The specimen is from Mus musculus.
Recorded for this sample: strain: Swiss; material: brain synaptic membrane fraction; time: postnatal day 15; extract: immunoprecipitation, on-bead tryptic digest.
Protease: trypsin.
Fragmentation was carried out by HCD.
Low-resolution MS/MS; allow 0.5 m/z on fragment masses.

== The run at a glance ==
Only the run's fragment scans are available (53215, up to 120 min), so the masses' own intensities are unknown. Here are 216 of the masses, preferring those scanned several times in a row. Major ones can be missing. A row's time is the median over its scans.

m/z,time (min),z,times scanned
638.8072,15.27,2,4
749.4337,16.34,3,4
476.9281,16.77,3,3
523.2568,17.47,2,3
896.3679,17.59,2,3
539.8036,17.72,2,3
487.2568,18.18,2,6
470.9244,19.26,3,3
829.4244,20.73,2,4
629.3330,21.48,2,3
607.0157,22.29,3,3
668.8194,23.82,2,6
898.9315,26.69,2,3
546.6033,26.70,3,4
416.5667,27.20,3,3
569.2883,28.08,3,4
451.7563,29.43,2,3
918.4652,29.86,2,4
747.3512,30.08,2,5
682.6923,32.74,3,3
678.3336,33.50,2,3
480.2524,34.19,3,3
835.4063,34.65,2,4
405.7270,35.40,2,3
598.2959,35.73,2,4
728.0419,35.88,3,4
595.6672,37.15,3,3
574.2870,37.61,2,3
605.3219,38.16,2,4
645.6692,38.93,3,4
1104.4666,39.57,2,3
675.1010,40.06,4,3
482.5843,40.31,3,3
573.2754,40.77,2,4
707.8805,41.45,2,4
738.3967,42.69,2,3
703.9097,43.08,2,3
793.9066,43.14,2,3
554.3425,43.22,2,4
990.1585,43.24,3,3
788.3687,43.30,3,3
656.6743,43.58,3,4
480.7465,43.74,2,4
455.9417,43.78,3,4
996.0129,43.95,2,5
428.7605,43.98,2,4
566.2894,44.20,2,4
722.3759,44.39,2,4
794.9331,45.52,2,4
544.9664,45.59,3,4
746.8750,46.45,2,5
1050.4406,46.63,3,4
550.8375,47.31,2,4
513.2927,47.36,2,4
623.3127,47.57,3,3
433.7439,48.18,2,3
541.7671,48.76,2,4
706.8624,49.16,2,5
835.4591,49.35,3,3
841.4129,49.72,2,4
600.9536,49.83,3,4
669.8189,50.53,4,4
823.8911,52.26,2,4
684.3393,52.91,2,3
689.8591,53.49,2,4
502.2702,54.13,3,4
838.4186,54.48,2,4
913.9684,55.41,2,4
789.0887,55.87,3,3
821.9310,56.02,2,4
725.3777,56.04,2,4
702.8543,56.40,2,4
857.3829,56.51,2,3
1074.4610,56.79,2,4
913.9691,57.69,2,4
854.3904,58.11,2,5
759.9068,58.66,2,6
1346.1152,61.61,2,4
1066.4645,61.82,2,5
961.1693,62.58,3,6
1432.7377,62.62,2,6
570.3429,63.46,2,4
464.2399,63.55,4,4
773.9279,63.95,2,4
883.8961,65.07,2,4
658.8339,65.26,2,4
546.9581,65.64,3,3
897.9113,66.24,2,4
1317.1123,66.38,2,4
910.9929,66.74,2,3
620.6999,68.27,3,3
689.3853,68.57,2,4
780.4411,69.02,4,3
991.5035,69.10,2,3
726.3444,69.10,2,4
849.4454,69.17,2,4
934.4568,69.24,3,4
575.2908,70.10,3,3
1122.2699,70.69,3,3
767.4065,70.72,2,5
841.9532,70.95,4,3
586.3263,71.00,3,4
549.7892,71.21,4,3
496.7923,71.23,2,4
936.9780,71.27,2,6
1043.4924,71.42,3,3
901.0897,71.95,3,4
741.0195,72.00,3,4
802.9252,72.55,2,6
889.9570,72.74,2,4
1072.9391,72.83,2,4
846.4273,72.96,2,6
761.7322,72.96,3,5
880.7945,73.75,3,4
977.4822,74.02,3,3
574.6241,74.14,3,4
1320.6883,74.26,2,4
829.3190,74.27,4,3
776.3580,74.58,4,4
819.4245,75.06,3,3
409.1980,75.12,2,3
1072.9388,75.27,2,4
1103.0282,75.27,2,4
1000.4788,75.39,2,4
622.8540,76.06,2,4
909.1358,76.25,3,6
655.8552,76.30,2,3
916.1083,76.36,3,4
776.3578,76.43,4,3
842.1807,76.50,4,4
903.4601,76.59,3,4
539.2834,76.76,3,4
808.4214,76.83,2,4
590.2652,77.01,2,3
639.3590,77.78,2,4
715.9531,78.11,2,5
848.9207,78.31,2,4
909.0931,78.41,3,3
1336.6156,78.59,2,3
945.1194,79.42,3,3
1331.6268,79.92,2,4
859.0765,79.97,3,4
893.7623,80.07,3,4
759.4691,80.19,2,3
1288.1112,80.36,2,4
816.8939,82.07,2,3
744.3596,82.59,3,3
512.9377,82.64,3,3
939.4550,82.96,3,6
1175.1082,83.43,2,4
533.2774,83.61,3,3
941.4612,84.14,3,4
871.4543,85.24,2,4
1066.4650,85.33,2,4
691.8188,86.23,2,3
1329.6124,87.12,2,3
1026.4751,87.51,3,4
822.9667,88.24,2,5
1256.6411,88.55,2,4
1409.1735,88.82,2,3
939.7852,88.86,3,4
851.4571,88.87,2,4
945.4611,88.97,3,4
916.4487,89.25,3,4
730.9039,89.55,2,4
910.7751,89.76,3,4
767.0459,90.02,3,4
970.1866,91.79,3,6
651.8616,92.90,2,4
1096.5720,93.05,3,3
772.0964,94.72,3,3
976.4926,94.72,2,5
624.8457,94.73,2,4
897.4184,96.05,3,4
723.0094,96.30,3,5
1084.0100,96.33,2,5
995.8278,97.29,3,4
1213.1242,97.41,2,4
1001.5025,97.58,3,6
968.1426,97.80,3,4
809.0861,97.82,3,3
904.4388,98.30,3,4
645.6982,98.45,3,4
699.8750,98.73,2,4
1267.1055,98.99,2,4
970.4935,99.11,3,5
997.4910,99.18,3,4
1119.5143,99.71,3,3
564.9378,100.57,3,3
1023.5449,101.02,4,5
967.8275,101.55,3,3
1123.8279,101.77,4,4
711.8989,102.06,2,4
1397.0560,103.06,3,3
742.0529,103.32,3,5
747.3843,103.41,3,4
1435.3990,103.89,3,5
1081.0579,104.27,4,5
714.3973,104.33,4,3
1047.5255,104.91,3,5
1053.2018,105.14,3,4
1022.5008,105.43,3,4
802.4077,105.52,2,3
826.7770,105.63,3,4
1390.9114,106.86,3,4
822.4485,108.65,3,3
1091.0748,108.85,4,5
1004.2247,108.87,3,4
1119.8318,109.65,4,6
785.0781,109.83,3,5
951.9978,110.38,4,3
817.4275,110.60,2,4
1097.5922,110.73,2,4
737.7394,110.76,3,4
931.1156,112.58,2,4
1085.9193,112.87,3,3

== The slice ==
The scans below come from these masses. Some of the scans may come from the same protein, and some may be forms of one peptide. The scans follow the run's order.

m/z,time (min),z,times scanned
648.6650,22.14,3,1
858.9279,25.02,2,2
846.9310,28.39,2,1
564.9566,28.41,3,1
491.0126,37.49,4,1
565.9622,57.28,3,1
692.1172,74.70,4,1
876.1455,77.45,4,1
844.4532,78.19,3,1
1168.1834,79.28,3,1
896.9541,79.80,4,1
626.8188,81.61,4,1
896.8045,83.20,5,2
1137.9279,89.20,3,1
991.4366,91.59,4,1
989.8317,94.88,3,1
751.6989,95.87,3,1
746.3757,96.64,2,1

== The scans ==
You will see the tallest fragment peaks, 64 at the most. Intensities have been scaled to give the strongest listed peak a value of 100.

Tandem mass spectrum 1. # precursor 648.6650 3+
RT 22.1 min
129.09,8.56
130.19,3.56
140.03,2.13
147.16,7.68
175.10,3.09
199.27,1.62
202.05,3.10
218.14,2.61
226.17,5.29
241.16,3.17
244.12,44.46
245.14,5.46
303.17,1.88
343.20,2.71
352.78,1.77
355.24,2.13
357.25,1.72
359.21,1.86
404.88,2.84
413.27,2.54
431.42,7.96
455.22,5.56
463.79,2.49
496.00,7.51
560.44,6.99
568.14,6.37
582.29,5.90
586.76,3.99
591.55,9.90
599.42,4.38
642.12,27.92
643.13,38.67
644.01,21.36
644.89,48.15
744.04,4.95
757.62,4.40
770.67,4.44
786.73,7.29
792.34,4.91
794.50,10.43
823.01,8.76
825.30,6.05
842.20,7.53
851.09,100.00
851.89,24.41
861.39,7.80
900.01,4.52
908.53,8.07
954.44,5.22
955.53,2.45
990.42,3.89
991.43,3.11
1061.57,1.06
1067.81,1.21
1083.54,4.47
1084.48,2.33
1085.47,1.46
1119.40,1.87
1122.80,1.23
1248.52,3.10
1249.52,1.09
Ions assigned: 147.16 -> y1 +K, 244.12 -> y2 +P, 861.39 -> y8, 431.42 -> y8²⁺, 990.42 -> y9 +E, 1119.40 -> y10 +E, 560.44 -> y10²⁺, 1248.52 -> y11 +E, 455.22 -> b4, 825.30 -> b7 +LQE, 413.27 -> b7²⁺, 954.44 -> b8 +E, 1083.54 -> b9 +E, 851.09 -> b15²⁺, 129.09 -> y1-H2O, 226.17 -> y2-H2O, 355.24 -> y3-H2O, 955.53 -> b8 M+1, 991.43 -> y9 M+1, 1084.48 -> b9 M+1, 1249.52 -> y11 M+1
Match: ARLNLQEEEGSTRSEPK
Chance of being right: 99%

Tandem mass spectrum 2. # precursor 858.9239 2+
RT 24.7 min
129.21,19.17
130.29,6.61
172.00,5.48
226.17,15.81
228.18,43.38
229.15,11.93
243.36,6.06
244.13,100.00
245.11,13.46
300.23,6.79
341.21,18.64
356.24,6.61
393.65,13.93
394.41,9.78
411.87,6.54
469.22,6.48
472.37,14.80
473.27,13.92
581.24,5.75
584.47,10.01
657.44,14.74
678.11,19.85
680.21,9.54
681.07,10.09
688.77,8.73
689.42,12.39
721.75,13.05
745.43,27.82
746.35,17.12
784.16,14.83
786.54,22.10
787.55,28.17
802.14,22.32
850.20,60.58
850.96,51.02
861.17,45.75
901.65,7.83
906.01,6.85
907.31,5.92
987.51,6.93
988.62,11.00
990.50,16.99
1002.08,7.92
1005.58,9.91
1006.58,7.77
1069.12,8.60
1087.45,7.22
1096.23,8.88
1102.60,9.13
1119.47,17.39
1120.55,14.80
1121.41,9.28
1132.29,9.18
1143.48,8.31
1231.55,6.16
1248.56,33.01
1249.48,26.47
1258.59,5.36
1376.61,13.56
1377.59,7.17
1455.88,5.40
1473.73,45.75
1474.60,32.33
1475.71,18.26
Compared with scan 1, the neutral mass is about 227.14 Da lighter. Recurring here: scan 1's y2, y9, y10 and y11. Moved by the same mass: that scan's b4 to 228.18 (b2 here).
Ions assigned: 244.13 -> y2 +PK, 990.50 -> y9, 1119.47 -> y10 +E, 1248.56 -> y11 +E, 1376.61 -> y12 +Q, 688.77 -> y12²⁺, 745.43 -> y13²⁺ +L, 228.18 -> b2 +LN, 341.21 -> b3 +L, 469.22 -> b4 +Q, 1473.73 -> b13, 226.17 -> y2-H2O, 356.24 -> y3-NH3, 393.65 -> y7-H2O²⁺, 1231.55 -> y11-NH3, 581.24 -> b5-NH3, 850.20 -> precursor-H2O²⁺, 1120.55 -> y10 M+1, 1249.48 -> y11 M+1, 1377.59 -> y12 M+1, 1474.60 -> b13 M+1
Match: LNLQEEEGSTRSEPK
Chance of being right: 99%

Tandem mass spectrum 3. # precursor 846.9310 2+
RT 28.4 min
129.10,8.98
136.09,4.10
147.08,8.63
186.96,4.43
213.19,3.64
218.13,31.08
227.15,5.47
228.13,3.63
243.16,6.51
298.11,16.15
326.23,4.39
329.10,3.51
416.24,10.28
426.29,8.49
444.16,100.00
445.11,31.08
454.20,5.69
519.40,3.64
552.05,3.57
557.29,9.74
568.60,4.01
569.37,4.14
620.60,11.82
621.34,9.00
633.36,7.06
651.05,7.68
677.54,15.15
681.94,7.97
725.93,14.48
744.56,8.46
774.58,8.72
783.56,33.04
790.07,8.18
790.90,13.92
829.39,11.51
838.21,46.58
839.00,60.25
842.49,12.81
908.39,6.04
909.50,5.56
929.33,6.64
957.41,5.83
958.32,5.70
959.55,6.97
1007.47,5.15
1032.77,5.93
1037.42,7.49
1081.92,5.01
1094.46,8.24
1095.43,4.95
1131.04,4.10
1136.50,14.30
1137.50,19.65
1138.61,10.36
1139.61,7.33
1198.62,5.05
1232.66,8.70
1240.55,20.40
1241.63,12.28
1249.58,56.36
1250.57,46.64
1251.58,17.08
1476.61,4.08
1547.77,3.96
Ions assigned: 147.08 -> y1 +K, 218.13 -> y2 +A, 444.16 -> y4 +PE, 557.29 -> y5 +I, 957.41 -> y9, 1094.46 -> y10 +H, 633.36 -> y12²⁺ +GN, 725.93 -> y14²⁺ +AN, 243.16 -> b2 +IE, 908.39 -> b9, 1037.42 -> b10 +E, 519.40 -> b10²⁺, 1136.50 -> b11 +V, 1249.58 -> b12 +I, 129.10 -> y1-H2O, 329.10 -> y3-H2O, 426.29 -> y4-H2O, 1232.66 -> b12-NH3, 838.21 -> precursor-H2O²⁺, 445.11 -> y4 M+1, 1095.43 -> y10 M+1, 1250.57 -> b12 M+1
Match: IEANGNHTAEVIPEAK
Chance of being right: 99%

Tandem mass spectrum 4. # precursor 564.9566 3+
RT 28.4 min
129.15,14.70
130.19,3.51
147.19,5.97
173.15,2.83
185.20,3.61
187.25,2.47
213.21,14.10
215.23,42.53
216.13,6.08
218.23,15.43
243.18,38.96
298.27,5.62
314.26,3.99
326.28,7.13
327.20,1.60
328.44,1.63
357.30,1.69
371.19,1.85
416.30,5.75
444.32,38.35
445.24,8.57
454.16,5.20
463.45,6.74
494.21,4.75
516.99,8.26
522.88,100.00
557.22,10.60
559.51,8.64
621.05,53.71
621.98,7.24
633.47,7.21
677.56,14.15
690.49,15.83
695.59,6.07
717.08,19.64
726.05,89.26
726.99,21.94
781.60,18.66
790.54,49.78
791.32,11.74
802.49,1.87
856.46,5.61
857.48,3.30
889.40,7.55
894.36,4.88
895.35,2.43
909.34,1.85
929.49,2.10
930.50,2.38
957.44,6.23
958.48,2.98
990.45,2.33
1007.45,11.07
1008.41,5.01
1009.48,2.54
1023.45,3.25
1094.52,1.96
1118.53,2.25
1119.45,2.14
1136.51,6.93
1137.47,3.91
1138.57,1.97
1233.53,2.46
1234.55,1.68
The same neutral mass as scan 3, at another charge and at about the same time. The peaks in common include scan 3's y1, y2, y4, y5, y9, y10, y12²⁺ and y14²⁺.
Ions assigned: 147.19 -> y1 +K, 218.23 -> y2 +A, 444.32 -> y4 +PE, 557.22 -> y5 +I, 856.46 -> y8 +AEV, 957.44 -> y9 +T, 1094.52 -> y10 +H, 633.47 -> y12²⁺ +GN, 690.49 -> y13²⁺ +N, 726.05 -> y14²⁺ +A, 790.54 -> y15²⁺ +E, 243.18 -> b2 +IE, 314.26 -> b3 +A, 1136.51 -> b11, 129.15 -> y1-H2O, 717.08 -> y14-H2O²⁺, 781.60 -> y15-H2O²⁺, 1118.53 -> b11-H2O, 215.23 -> a2, 445.24 -> y4 M+1, 857.48 -> y8 M+1, 958.48 -> y9 M+1, 1137.47 -> b11 M+1
Match: IEANGNHTAEVIPEAK
Chance of being right: 99%

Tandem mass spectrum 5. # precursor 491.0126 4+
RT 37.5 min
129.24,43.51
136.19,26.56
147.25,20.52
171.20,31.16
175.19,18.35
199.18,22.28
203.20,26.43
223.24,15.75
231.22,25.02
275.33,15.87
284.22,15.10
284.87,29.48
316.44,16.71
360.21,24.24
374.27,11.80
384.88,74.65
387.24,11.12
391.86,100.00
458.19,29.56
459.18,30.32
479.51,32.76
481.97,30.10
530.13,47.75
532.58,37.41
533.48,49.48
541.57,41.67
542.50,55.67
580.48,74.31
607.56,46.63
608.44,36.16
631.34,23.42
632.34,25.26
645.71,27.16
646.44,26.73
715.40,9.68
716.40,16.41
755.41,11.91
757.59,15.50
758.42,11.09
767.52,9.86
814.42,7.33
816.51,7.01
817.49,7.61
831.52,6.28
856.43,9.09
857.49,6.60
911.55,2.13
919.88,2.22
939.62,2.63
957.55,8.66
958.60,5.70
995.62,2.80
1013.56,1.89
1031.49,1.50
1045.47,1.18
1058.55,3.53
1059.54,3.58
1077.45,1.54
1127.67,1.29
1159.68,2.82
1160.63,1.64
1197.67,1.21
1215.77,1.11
Ions assigned: 147.25 -> y1 +K, 284.22 -> y2 +H, 541.57 -> y4 +EK, 755.41 -> y6 +IT, 856.43 -> y7 +T, 957.55 -> y8 +T, 479.51 -> y8²⁺, 1058.55 -> y9 +T, 530.13 -> y9²⁺, 1159.68 -> y10 +T, 580.48 -> y10²⁺, 387.24 -> y10³⁺, 645.71 -> y11²⁺ +M, 831.52 -> y14²⁺ +EEI, 199.18 -> b2 +VV, 129.24 -> y1-H2O, 939.62 -> y8-H2O, 171.20 -> a2, 958.60 -> y8 M+1, 1160.63 -> y10 M+1
Match: VVTEEIMTTTTITEKHK
Chance of being right: 99%

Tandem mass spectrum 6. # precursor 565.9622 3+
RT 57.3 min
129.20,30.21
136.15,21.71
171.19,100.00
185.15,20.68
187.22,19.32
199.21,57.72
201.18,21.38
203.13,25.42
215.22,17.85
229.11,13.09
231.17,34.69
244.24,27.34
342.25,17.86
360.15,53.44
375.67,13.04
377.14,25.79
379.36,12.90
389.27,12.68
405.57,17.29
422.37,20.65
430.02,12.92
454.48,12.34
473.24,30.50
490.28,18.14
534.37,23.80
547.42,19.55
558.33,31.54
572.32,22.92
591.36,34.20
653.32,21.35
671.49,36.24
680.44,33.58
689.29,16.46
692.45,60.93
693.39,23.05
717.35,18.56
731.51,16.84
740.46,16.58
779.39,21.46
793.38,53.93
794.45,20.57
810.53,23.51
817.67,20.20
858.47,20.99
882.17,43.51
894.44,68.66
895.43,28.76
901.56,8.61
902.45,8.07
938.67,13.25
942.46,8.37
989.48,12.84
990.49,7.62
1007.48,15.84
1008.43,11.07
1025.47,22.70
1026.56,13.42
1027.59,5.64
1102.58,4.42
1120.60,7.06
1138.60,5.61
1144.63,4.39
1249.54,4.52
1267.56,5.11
Compared with scan 5, the neutral mass is about 265.16 Da lighter. The peaks in common include scan 5's b2. Moved by the same mass: that scan's y6 to 490.28 (y4 here), y7 to 591.36 (y5 here), y8 to 692.45 (y6 here), y9 to 793.38 (y7 here), y10 to 894.44 (y8 here).
Ions assigned: 377.14 -> y3 +TEK, 490.28 -> y4 +I, 591.36 -> y5 +T, 692.45 -> y6 +T, 793.38 -> y7 +T, 894.44 -> y8 +T, 1025.47 -> y9 +M, 1138.60 -> y10 +I, 1267.56 -> y11 +E, 199.21 -> b2 +VV, 558.33 -> b5 +TEE, 671.49 -> b6 +I, 129.20 -> y1-H2O, 473.24 -> y4-NH3, 1120.60 -> y10-H2O, 1249.54 -> y11-H2O, 740.46 -> y13-H2O²⁺, 653.32 -> b6-H2O, 171.19 -> a2, 693.39 -> y6 M+1, 794.45 -> y7 M+1, 895.43 -> y8 M+1, 1026.56 -> y9 M+1
Match: VVTEEIMTTTTITEK
Chance of being right: 99%

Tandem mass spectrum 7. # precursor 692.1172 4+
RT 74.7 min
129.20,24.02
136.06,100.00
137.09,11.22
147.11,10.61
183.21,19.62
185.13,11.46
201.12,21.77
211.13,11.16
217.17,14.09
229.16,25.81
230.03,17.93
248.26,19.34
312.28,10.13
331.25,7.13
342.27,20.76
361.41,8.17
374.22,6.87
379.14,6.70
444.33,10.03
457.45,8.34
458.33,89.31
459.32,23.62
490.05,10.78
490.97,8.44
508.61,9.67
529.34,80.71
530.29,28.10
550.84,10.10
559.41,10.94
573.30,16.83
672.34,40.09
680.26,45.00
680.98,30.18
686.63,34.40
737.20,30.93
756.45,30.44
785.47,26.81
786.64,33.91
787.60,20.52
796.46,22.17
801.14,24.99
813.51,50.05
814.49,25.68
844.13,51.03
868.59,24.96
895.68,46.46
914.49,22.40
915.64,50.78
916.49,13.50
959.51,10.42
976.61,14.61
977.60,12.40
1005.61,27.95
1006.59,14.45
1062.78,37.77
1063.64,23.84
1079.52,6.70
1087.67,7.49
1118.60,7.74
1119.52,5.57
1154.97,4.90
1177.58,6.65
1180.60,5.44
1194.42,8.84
Ions assigned: 147.11 -> y1 +K, 248.26 -> y2 +T, 458.33 -> y4 +PL, 529.34 -> y5 +A, 756.45 -> y7 +NL, 813.51 -> y8 +G, 976.61 -> y9 +Y, 1079.52 -> y10 +C, 331.25 -> b3 +SKD, 444.33 -> b4 +I, 573.30 -> b5 +E, 672.34 -> b6 +V, 785.47 -> b7 +L, 914.49 -> b8 +E, 737.20 -> b13²⁺, 786.64 -> b14²⁺ +V, 844.13 -> b15²⁺ +D, 895.68 -> b16²⁺ +C, 1005.61 -> b18²⁺ +YG, 1062.78 -> b19²⁺ +N, 1154.97 -> b21²⁺ +LA, 129.20 -> y1-H2O, 796.46 -> y8-NH3, 959.51 -> y9-NH3, 1177.58 -> y11-NH3, 136.06 -> Imm-Y, 459.32 -> y4 M+1, 530.29 -> y5 M+1, 814.49 -> y8 M+1
Match: SKDIEVLEGKPIYVDCYGNLAPLTK
Chance of being right: 99%

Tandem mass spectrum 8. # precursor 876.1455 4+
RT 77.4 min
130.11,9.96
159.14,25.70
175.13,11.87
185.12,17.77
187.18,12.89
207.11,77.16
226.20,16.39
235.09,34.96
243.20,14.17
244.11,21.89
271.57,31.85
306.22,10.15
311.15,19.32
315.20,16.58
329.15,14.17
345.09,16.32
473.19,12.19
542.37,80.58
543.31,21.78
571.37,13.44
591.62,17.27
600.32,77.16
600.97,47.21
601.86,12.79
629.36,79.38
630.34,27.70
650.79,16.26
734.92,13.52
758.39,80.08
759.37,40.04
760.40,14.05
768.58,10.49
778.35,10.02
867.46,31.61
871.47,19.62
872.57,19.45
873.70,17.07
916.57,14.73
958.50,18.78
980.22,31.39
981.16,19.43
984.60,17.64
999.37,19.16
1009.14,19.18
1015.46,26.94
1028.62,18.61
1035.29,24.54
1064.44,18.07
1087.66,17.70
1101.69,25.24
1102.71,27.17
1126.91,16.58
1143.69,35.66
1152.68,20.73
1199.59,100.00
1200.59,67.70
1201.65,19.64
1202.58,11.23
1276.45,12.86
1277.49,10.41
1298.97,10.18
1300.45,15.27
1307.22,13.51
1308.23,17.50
Ions assigned: 175.13 -> y1 +R, 542.37 -> y5, 271.57 -> y5²⁺, 629.36 -> y6 +S, 315.20 -> y6²⁺, 758.39 -> y7 +E, 871.47 -> y8 +L, 958.50 -> y9 +S, 1102.71 -> y11 +SG, 1199.59 -> y12 +P, 600.32 -> y12²⁺, 650.79 -> y13²⁺ +T, 235.09 -> b2 +SF, 306.22 -> b3 +A, 778.35 -> b7, 1276.45 -> b11, 980.22 -> b17²⁺, 1101.69 -> b19²⁺ +NE, 1307.22 -> b24-H2O²⁺, 207.11 -> a2, 1015.46 -> y10 or y19²⁺, 159.14 -> Imm-W, 543.31 -> y5 M+1, 630.34 -> y6 M+1, 759.37 -> y7 M+1, 1277.49 -> b11 M+1
Match: SFADENNVFHDPVDGWQNETPSGSLESPAQAR
Chance of being right: 99%

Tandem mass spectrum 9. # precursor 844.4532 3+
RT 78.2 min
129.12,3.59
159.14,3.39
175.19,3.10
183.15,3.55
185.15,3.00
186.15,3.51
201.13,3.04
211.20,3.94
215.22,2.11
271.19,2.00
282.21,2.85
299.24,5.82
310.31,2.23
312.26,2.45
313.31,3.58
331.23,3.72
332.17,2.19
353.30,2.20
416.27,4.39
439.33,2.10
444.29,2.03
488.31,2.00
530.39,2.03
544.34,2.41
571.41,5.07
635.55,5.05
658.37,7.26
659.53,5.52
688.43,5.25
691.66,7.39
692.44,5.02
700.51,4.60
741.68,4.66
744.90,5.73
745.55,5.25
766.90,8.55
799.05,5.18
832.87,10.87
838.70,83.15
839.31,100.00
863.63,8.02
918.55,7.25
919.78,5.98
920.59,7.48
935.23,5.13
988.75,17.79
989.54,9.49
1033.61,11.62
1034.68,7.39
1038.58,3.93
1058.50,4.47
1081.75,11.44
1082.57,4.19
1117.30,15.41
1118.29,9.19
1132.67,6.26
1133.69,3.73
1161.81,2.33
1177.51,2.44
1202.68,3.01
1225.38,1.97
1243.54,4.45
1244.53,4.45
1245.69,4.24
Ions assigned: 175.19 -> y1 +R, 488.31 -> y4 +LLS, 688.43 -> y6 +SL, 918.55 -> y8 +MV, 1033.61 -> y9 +D, 1132.67 -> y10 +V, 863.63 -> y16²⁺, 988.75 -> y18²⁺ +HL, 1081.75 -> y20²⁺ +SV, 1117.30 -> y21²⁺ +A, 186.15 -> b2 +QG, 299.24 -> b3 +I, 700.51 -> b14²⁺, 282.21 -> b3-NH3, 353.30 -> b4-NH3, 271.19 -> a3, 838.70 -> precursor-H2O³⁺, 1034.68 -> y9 M+1, 1133.69 -> y10 M+1
Match: QGIASVHLAAQEGHVDMVSLLLSR
Chance of being right: 99%

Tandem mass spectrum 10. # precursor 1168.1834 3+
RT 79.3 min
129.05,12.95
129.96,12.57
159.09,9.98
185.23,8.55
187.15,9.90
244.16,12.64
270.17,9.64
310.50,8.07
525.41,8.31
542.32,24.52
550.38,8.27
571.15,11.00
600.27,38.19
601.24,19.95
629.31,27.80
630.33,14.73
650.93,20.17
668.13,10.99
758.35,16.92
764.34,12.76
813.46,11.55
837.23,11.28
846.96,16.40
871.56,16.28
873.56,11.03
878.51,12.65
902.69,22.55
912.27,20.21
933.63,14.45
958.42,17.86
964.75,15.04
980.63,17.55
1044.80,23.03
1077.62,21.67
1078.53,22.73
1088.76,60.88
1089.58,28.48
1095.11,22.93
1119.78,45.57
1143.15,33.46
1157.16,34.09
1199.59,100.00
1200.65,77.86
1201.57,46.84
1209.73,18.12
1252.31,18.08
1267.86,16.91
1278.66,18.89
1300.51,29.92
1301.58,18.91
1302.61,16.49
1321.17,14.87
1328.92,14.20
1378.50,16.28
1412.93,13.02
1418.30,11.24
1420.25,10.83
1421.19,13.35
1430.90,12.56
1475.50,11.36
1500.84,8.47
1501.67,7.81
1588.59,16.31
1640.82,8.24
Compared with scan 8, this peptide measures about 0.98 Da heavier. Recurring here: scan 8's y5, y6, y7, y8, y9, y12, y12²⁺ and y13²⁺.
Ions assigned: 542.32 -> y5, 629.31 -> y6 +S, 758.35 -> y7 +E, 871.56 -> y8 +L, 958.42 -> y9 +S, 1199.59 -> y12 +PSG, 600.27 -> y12²⁺, 1300.51 -> y13 +T, 650.93 -> y13²⁺, 1420.25 -> y26²⁺, 1588.59 -> b14, 980.63 -> b17²⁺ +GWQ, 159.09 -> Imm-W, 630.33 -> y6 M+1, 1200.65 -> y12 M+1, 1301.58 -> y13 M+1
Match: SFADENN[+0.9840]VFHDPVDGWQNETPSGSLESPAQAR
Chance of being right: 50%
Other contenders: SFADEN[+0.9840]NVFHDPVDGWQNETPSGSLESPAQAR 25%; SFADENNVFHDPVDGWQN[+0.9840]ETPSGSLESPAQAR 5%
The fragments leave the site open.

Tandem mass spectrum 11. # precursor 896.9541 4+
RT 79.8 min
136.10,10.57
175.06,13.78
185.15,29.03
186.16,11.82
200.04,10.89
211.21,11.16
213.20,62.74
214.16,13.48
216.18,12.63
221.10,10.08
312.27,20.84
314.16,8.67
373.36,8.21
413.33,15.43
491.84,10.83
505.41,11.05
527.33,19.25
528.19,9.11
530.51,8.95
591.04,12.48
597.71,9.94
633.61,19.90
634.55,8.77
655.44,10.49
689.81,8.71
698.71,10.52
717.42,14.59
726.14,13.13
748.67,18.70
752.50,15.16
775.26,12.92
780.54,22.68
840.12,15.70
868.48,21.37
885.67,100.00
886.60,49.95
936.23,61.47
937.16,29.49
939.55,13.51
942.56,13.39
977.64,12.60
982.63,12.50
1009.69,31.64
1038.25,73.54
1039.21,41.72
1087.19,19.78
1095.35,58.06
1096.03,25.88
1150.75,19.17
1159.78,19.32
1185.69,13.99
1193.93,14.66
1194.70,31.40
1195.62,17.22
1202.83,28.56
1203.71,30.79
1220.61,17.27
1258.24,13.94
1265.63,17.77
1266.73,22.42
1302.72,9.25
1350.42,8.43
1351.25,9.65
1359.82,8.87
Ions assigned: 175.06 -> y1 +R, 373.36 -> y3 +VV, 752.50 -> y6 +HLE, 1194.70 -> y10, 1265.63 -> y11 +A, 780.54 -> y13²⁺ +YM, 885.67 -> y15²⁺ +PL, 936.23 -> y16²⁺ +T, 1009.69 -> y17²⁺ +F, 1038.25 -> y18²⁺ +G, 1202.83 -> y21²⁺ +SQN, 1266.73 -> y22²⁺ +Q, 213.20 -> b2 +VL, 312.27 -> b3 +V, 413.33 -> b4 +T, 527.33 -> b5 +N, 655.44 -> b7 +GA, 868.48 -> b9 +NV, 982.63 -> b10 +N, 185.15 -> a2, 1095.35 -> y19²⁺ or b21²⁺, 136.10 -> Imm-Y, 528.19 -> b5 M+1, 1195.62 -> y10 M+1
Match: VLVTNGANVNAQSQNGFTPLYMAAQENHLEVVR
Chance of being right: 99%

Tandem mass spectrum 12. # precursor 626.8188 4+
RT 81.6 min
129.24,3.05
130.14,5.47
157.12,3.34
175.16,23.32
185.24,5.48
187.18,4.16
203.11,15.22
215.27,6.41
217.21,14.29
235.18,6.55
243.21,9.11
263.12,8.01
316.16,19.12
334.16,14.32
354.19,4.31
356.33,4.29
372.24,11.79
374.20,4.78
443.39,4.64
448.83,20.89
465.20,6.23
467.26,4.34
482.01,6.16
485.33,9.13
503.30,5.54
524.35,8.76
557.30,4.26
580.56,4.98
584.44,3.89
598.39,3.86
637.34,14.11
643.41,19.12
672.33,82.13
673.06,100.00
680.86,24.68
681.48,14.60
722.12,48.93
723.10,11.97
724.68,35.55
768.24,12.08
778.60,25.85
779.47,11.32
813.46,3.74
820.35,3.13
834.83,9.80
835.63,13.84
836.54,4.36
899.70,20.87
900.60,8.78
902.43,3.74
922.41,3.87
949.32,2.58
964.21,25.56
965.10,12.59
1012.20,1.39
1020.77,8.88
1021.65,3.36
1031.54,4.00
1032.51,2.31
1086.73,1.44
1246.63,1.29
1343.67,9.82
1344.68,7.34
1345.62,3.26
Ions assigned: 175.16 -> y1 +R, 524.35 -> y4 +TFT, 637.34 -> y5 +L, 902.43 -> y7 +QH, 1031.54 -> y8 +E, 580.56 -> y9²⁺ +K, 1246.63 -> y10 +S, 1343.67 -> y11 +P, 672.33 -> y11²⁺, 448.83 -> y11³⁺, 722.12 -> y12²⁺ +V, 778.60 -> y13²⁺ +L, 834.83 -> y14²⁺ +L, 899.70 -> y15²⁺ +E, 964.21 -> y16²⁺ +E, 643.41 -> y16³⁺, 1020.77 -> y17²⁺ +I, 680.86 -> y17³⁺, 724.68 -> y18³⁺ +M, 768.24 -> y19³⁺ +M, 203.11 -> b2 +DS, 334.16 -> b3 +M, 465.20 -> b4 +M, 354.19 -> b6²⁺ +IE, 949.32 -> b8 +EL, 157.12 -> y1-H2O, 316.16 -> b3-H2O, 1344.68 -> y11 M+1
Match: DSMMIEELLVPSKEQHLTFTR
Chance of being right: 99%

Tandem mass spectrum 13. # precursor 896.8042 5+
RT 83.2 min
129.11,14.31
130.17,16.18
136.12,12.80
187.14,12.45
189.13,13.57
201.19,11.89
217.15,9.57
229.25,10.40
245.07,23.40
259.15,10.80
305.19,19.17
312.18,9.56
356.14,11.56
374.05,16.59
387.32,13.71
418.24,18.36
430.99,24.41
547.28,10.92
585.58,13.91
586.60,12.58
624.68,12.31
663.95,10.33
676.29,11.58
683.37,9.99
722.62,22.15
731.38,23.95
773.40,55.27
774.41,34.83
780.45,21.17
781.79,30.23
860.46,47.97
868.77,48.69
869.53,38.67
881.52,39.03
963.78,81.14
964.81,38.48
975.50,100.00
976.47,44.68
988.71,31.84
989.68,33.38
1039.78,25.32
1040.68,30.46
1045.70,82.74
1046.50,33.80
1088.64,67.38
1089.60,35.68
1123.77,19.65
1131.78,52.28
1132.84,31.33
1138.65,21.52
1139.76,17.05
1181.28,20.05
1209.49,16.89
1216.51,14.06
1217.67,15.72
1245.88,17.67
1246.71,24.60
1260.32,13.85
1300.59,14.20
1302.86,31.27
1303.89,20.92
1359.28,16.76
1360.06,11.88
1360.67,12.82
Ions assigned: 305.19 -> y3 +GTK, 418.24 -> y4 +L, 547.28 -> y5 +E, 676.29 -> y6 +E, 773.40 -> y7 +P, 387.32 -> y7²⁺, 860.46 -> y8 +S, 430.99 -> y8²⁺, 975.50 -> y9 +D, 1088.64 -> y10 +L, 731.38 -> y13²⁺ +DEE, 217.15 -> b2 +SE, 663.95 -> b11²⁺, 1045.70 -> b27³⁺, 1131.78 -> b29³⁺ +EE, 129.11 -> y1-H2O, 130.17 -> y1-NH3, 189.13 -> a2, 1217.67 -> y11 or y22²⁺, 774.41 -> y7 M+1, 976.47 -> y9 M+1, 1089.60 -> y10 M+1
Match: SENGETWKEHQFDSKNEDLAELLNGM[+15.9949]DEELDSPEELGTK
Chance of being right: 50%
Other contenders: SENGETW[+15.9949]KEHQFDSKNEDLAELLNGMDEELDSPEELGTK 30%; SENGETWKEH[+15.9949]QFDSKNEDLAELLNGMDEELDSPEELGTK 10%
The fragments leave the site open.

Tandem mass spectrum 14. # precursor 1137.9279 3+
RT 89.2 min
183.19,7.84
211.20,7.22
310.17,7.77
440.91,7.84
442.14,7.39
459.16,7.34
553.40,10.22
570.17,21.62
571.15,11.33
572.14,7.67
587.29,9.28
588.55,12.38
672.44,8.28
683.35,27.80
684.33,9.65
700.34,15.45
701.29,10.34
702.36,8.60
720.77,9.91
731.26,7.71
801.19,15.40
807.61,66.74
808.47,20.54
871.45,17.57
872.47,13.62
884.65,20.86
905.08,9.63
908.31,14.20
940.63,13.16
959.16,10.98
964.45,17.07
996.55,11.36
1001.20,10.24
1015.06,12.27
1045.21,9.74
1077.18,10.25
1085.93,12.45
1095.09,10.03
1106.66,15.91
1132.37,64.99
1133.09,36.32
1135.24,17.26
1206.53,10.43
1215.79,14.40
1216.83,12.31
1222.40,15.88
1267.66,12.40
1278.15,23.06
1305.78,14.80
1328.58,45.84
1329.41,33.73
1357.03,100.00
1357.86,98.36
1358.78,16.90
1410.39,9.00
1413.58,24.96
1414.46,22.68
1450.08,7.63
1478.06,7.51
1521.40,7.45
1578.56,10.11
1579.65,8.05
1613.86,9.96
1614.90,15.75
Ions assigned: 588.55 -> y5, 871.45 -> y8 +PEG, 553.40 -> y10²⁺ +SF, 1613.86 -> y15, 807.61 -> y15²⁺, 1045.21 -> y20²⁺, 1328.58 -> y26²⁺, 1357.03 -> y27²⁺ +G, 905.08 -> y27³⁺, 1413.58 -> y28²⁺ +I, 459.16 -> b4, 587.29 -> b5 +Q, 700.34 -> b6 +I, 570.17 -> b5-NH3, 683.35 -> b6-NH3, 1305.78 -> b13-H2O, 1132.37 -> precursor-H2O³⁺, 684.33 -> b6-NH3 M+1
Match: QESNQIGPEGGILSSTTVPLVQASFPEGALTKR
Chance of being right: 90%

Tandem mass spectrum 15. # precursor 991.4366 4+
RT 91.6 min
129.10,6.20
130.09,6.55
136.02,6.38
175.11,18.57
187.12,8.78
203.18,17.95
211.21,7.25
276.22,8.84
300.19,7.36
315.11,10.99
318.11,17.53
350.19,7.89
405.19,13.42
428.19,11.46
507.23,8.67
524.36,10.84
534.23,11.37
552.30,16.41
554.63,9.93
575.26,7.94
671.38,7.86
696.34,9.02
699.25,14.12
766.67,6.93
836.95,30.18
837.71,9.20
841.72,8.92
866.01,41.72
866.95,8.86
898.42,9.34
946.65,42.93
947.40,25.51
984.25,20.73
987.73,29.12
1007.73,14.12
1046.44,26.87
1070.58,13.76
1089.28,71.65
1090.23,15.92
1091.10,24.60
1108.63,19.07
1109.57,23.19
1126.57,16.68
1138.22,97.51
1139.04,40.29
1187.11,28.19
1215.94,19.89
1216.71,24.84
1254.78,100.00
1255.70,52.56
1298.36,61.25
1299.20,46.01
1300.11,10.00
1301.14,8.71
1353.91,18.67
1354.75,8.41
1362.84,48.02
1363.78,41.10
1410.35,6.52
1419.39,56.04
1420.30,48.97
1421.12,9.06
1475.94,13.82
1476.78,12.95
Ions assigned: 175.11 -> y1 +R, 276.22 -> y2 +T, 696.34 -> y6, 898.42 -> y8 +SD, 1108.63 -> y10 +PL, 841.72 -> y15²⁺, 1091.10 -> y19²⁺, 1254.78 -> y22²⁺ +PDD, 836.95 -> y22³⁺, 1298.36 -> y23²⁺ +S, 866.01 -> y23³⁺, 1362.84 -> y24²⁺ +E, 1419.39 -> y25²⁺ +L, 946.65 -> y25³⁺, 1475.94 -> y26²⁺ +I, 984.25 -> y26³⁺, 1046.44 -> y28³⁺ +DA, 1089.28 -> y30³⁺ +GA, 1215.94 -> y33³⁺ +SFF, 318.11 -> b3 +MAD, 699.25 -> b6 +SFF, 350.19 -> b6²⁺, 507.23 -> b10²⁺, 1126.57 -> b11 +I, 1410.35 -> y25-H2O²⁺, 300.19 -> b3-H2O, 671.38 -> a6, 405.19 -> y3 or b4, 534.23 -> b5-H2O or y4-H2O, 552.30 -> y4 or b5, 1138.22 -> y31³⁺ or b32³⁺, 1187.11 -> y32³⁺ or b33³⁺
Match: MADSFFGADAILESPDDFSQHDQDKSPLSDSGFETR
Chance of being right: 99%

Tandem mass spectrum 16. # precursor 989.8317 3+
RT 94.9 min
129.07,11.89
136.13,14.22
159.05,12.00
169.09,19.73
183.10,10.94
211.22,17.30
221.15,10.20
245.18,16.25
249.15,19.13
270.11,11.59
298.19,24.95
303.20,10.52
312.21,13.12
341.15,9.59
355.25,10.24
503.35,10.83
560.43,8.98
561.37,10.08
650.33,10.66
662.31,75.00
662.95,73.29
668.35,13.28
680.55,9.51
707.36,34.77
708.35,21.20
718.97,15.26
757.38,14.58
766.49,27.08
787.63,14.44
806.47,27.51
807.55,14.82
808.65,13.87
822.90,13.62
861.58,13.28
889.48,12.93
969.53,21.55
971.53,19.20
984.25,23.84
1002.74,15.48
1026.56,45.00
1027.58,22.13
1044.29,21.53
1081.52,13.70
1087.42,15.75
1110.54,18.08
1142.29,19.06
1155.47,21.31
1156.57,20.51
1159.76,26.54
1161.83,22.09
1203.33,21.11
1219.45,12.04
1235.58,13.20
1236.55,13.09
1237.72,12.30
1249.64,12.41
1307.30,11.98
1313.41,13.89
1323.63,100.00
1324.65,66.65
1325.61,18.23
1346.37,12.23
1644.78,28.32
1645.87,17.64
Ions assigned: 303.20 -> y3 +GAR, 503.35 -> y5 +SL, 650.33 -> y6 +F, 707.36 -> y7 +G, 806.47 -> y8 +V, 969.53 -> y9 +Y, 1026.56 -> y10 +G, 1155.47 -> y11 +E, 1323.63 -> y13 +PA, 662.31 -> y13²⁺, 718.97 -> y14²⁺ +L, 1346.37 -> y26²⁺, 766.49 -> b14²⁺, 1644.78 -> b15 +L, 822.90 -> b15²⁺, 971.53 -> b18²⁺ +PAE, 1081.52 -> b20²⁺ +GY, 1159.76 -> b22²⁺ +VG, 757.38 -> b14-H2O²⁺, 249.15 -> a2, 136.13 -> Imm-Y, 807.55 -> y8 M+1, 1027.58 -> y10 M+1, 1324.65 -> y13 M+1, 1645.87 -> b15 M+1
Match: YLGPQDLKELGDDSLPAEGYVGFSLGAR
Chance of being right: 90%

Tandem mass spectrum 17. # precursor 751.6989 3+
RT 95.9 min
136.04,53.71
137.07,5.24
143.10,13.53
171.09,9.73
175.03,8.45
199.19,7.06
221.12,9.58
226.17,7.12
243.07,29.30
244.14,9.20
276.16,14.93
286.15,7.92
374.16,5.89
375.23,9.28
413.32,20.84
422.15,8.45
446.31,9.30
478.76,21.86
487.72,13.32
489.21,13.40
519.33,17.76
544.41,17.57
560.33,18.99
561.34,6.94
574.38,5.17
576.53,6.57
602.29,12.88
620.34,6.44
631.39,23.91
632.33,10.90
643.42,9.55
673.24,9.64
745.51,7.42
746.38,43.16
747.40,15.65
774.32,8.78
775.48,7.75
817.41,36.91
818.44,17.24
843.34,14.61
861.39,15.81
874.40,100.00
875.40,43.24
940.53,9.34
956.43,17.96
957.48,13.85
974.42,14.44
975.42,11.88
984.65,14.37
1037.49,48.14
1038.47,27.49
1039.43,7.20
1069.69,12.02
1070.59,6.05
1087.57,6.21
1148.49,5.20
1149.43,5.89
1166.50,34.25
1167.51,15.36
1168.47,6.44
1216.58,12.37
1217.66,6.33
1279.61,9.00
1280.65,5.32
Ions assigned: 175.03 -> y1 +R, 276.16 -> y2 +T, 375.23 -> y3 +V, 446.31 -> y4 +A, 560.33 -> y5 +N, 631.39 -> y6 +A, 746.38 -> y7 +D, 817.41 -> y8 +A, 874.40 -> y9 +G, 1037.49 -> y10 +Y, 519.33 -> y10²⁺, 1166.50 -> y11 +E, 1279.61 -> y12 +L, 940.53 -> y18²⁺, 243.07 -> b2 +NQ, 374.16 -> b3 +M, 489.21 -> b4 +D, 602.29 -> b5 +I, 673.24 -> b6 +A, 774.32 -> b7 +T, 861.39 -> b8 +S, 974.42 -> b9 +L, 487.72 -> b9²⁺, 1087.57 -> b10 +L, 544.41 -> b10²⁺, 1216.58 -> b11 +E, 1148.49 -> y11-H2O, 1149.43 -> y11-NH3, 226.17 -> b2-NH3, 843.34 -> b8-H2O, 956.43 -> b9-H2O, 745.51 -> b14-H2O²⁺, 136.04 -> Imm-Y, 561.34 -> y5 M+1, 632.33 -> y6 M+1, 747.40 -> y7 M+1, 818.44 -> y8 M+1, 875.40 -> y9 M+1, 1038.47 -> y10 M+1, 1167.51 -> y11 M+1, 1217.66 -> b11 M+1, 1280.65 -> y12 M+1
Match: NQMDIATSLLEYGADANAVTR
Chance of being right: 99%

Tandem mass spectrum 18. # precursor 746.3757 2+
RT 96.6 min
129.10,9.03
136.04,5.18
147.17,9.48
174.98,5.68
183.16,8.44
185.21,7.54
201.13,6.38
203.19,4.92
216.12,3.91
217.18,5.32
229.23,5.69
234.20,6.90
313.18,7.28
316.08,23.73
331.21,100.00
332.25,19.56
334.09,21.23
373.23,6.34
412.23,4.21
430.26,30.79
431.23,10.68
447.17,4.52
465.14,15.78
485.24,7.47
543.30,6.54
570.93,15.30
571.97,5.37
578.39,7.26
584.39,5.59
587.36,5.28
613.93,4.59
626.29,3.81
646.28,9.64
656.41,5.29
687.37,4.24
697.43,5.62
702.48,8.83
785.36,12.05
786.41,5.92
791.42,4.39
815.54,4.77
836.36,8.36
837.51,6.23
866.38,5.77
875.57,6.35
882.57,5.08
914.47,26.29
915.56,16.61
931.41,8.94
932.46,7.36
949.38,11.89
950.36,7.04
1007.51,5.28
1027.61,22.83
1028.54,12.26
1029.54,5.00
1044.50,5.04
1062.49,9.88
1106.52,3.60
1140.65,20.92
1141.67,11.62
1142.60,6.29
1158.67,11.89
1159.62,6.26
Compared with scan 12, this peptide measures about 1012.51 Da lighter. The peaks in common include scan 12's b2, b3, b4 and b8. Moved by the same mass: scan 12's y10 to 234.20 (y2 here), y11 to 331.21 (y3 here).
Ions assigned: 147.17 -> y1 +K, 234.20 -> y2 +S, 331.21 -> y3 +P, 430.26 -> y4 +V, 543.30 -> y5 +L, 656.41 -> y6 +L, 785.36 -> y7 +E, 914.47 -> y8 +E, 1027.61 -> y9 +I, 1158.67 -> y10 +M, 203.19 -> b2 +DS, 334.09 -> b3 +M, 465.14 -> b4 +M, 836.36 -> b7 +IEE, 949.38 -> b8 +L, 1062.49 -> b9 +L, 129.10 -> y1-H2O, 216.12 -> y2-H2O, 217.18 -> y2-NH3, 313.18 -> y3-H2O, 412.23 -> y4-H2O, 1140.65 -> y10-H2O, 570.93 -> y10-H2O²⁺, 316.08 -> b3-H2O, 447.17 -> b4-H2O, 931.41 -> b8-H2O, 1044.50 -> b9-H2O, 174.98 -> a2, 431.23 -> y4 M+1, 786.41 -> y7 M+1, 915.56 -> y8 M+1, 950.36 -> b8 M+1, 1028.54 -> y9 M+1, 1141.67 -> y10-H2O M+1, 1159.62 -> y10 M+1
Match: DSMMIEELLVPSK
Chance of being right: 99%

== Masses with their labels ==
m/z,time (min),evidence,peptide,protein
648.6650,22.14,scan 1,ARLNLQEEEGSTRSEPK,Ank3
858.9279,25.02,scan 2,LNLQEEEGSTRSEPK,Ank3
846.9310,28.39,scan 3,IEANGNHTAEVIPEAK,Ank3
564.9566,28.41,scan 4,IEANGNHTAEVIPEAK,Ank3
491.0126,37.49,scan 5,VVTEEIMTTTTITEKHK,Ank3
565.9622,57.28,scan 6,VVTEEIMTTTTITEK,Ank3
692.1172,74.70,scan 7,SKDIEVLEGKPIYVDCYGNLAPLTK,Ank3
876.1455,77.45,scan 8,SFADENNVFHDPVDGWQNETPSGSLESPAQAR,Ank3
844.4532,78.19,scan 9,QGIASVHLAAQEGHVDMVSLLLSR,Ank3
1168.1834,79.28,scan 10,SFADENN[+0.9840]VFHDPVDGWQNETPSGSLESPAQAR (uncertain),"Ank3, if the peptide is right"
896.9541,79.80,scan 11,VLVTNGANVNAQSQNGFTPLYMAAQENHLEVVR,Ank3
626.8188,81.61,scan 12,DSMMIEELLVPSKEQHLTFTR,Ank3
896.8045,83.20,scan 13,SENGETWKEHQFDSKNEDLAELLNGM[+15.9949]DEELDSPEELGTK (site uncertain),Ank3
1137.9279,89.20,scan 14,QESNQIGPEGGILSSTTVPLVQASFPEGALTKR,Ank3
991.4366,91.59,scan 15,MADSFFGADAILESPDDFSQHDQDKSPLSDSGFETR,Ank3
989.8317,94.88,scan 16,YLGPQDLKELGDDSLPAEGYVGFSLGAR,Ank3
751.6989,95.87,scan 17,NQMDIATSLLEYGADANAVTR,Ank3
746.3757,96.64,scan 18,DSMMIEELLVPSK,Ank3

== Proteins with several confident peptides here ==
- Scans 1, 2, 3, 4, 5, 6, 7, 8, 9, 11, 12, 13, 14, 15, 16, 17 and 18: 16 peptides of 480-kDa ankyrinG (Ank3, W6PPR4). These scans cover residues 125-157, 642-686, 817-833, 883-910, 933-953, 1082-1120, 1142-1174, 1354-1378, 2088-2123, 4140-4171, 4203-4218 and 4295-4311 of its 4332 residues. Scan 10 may belong here too.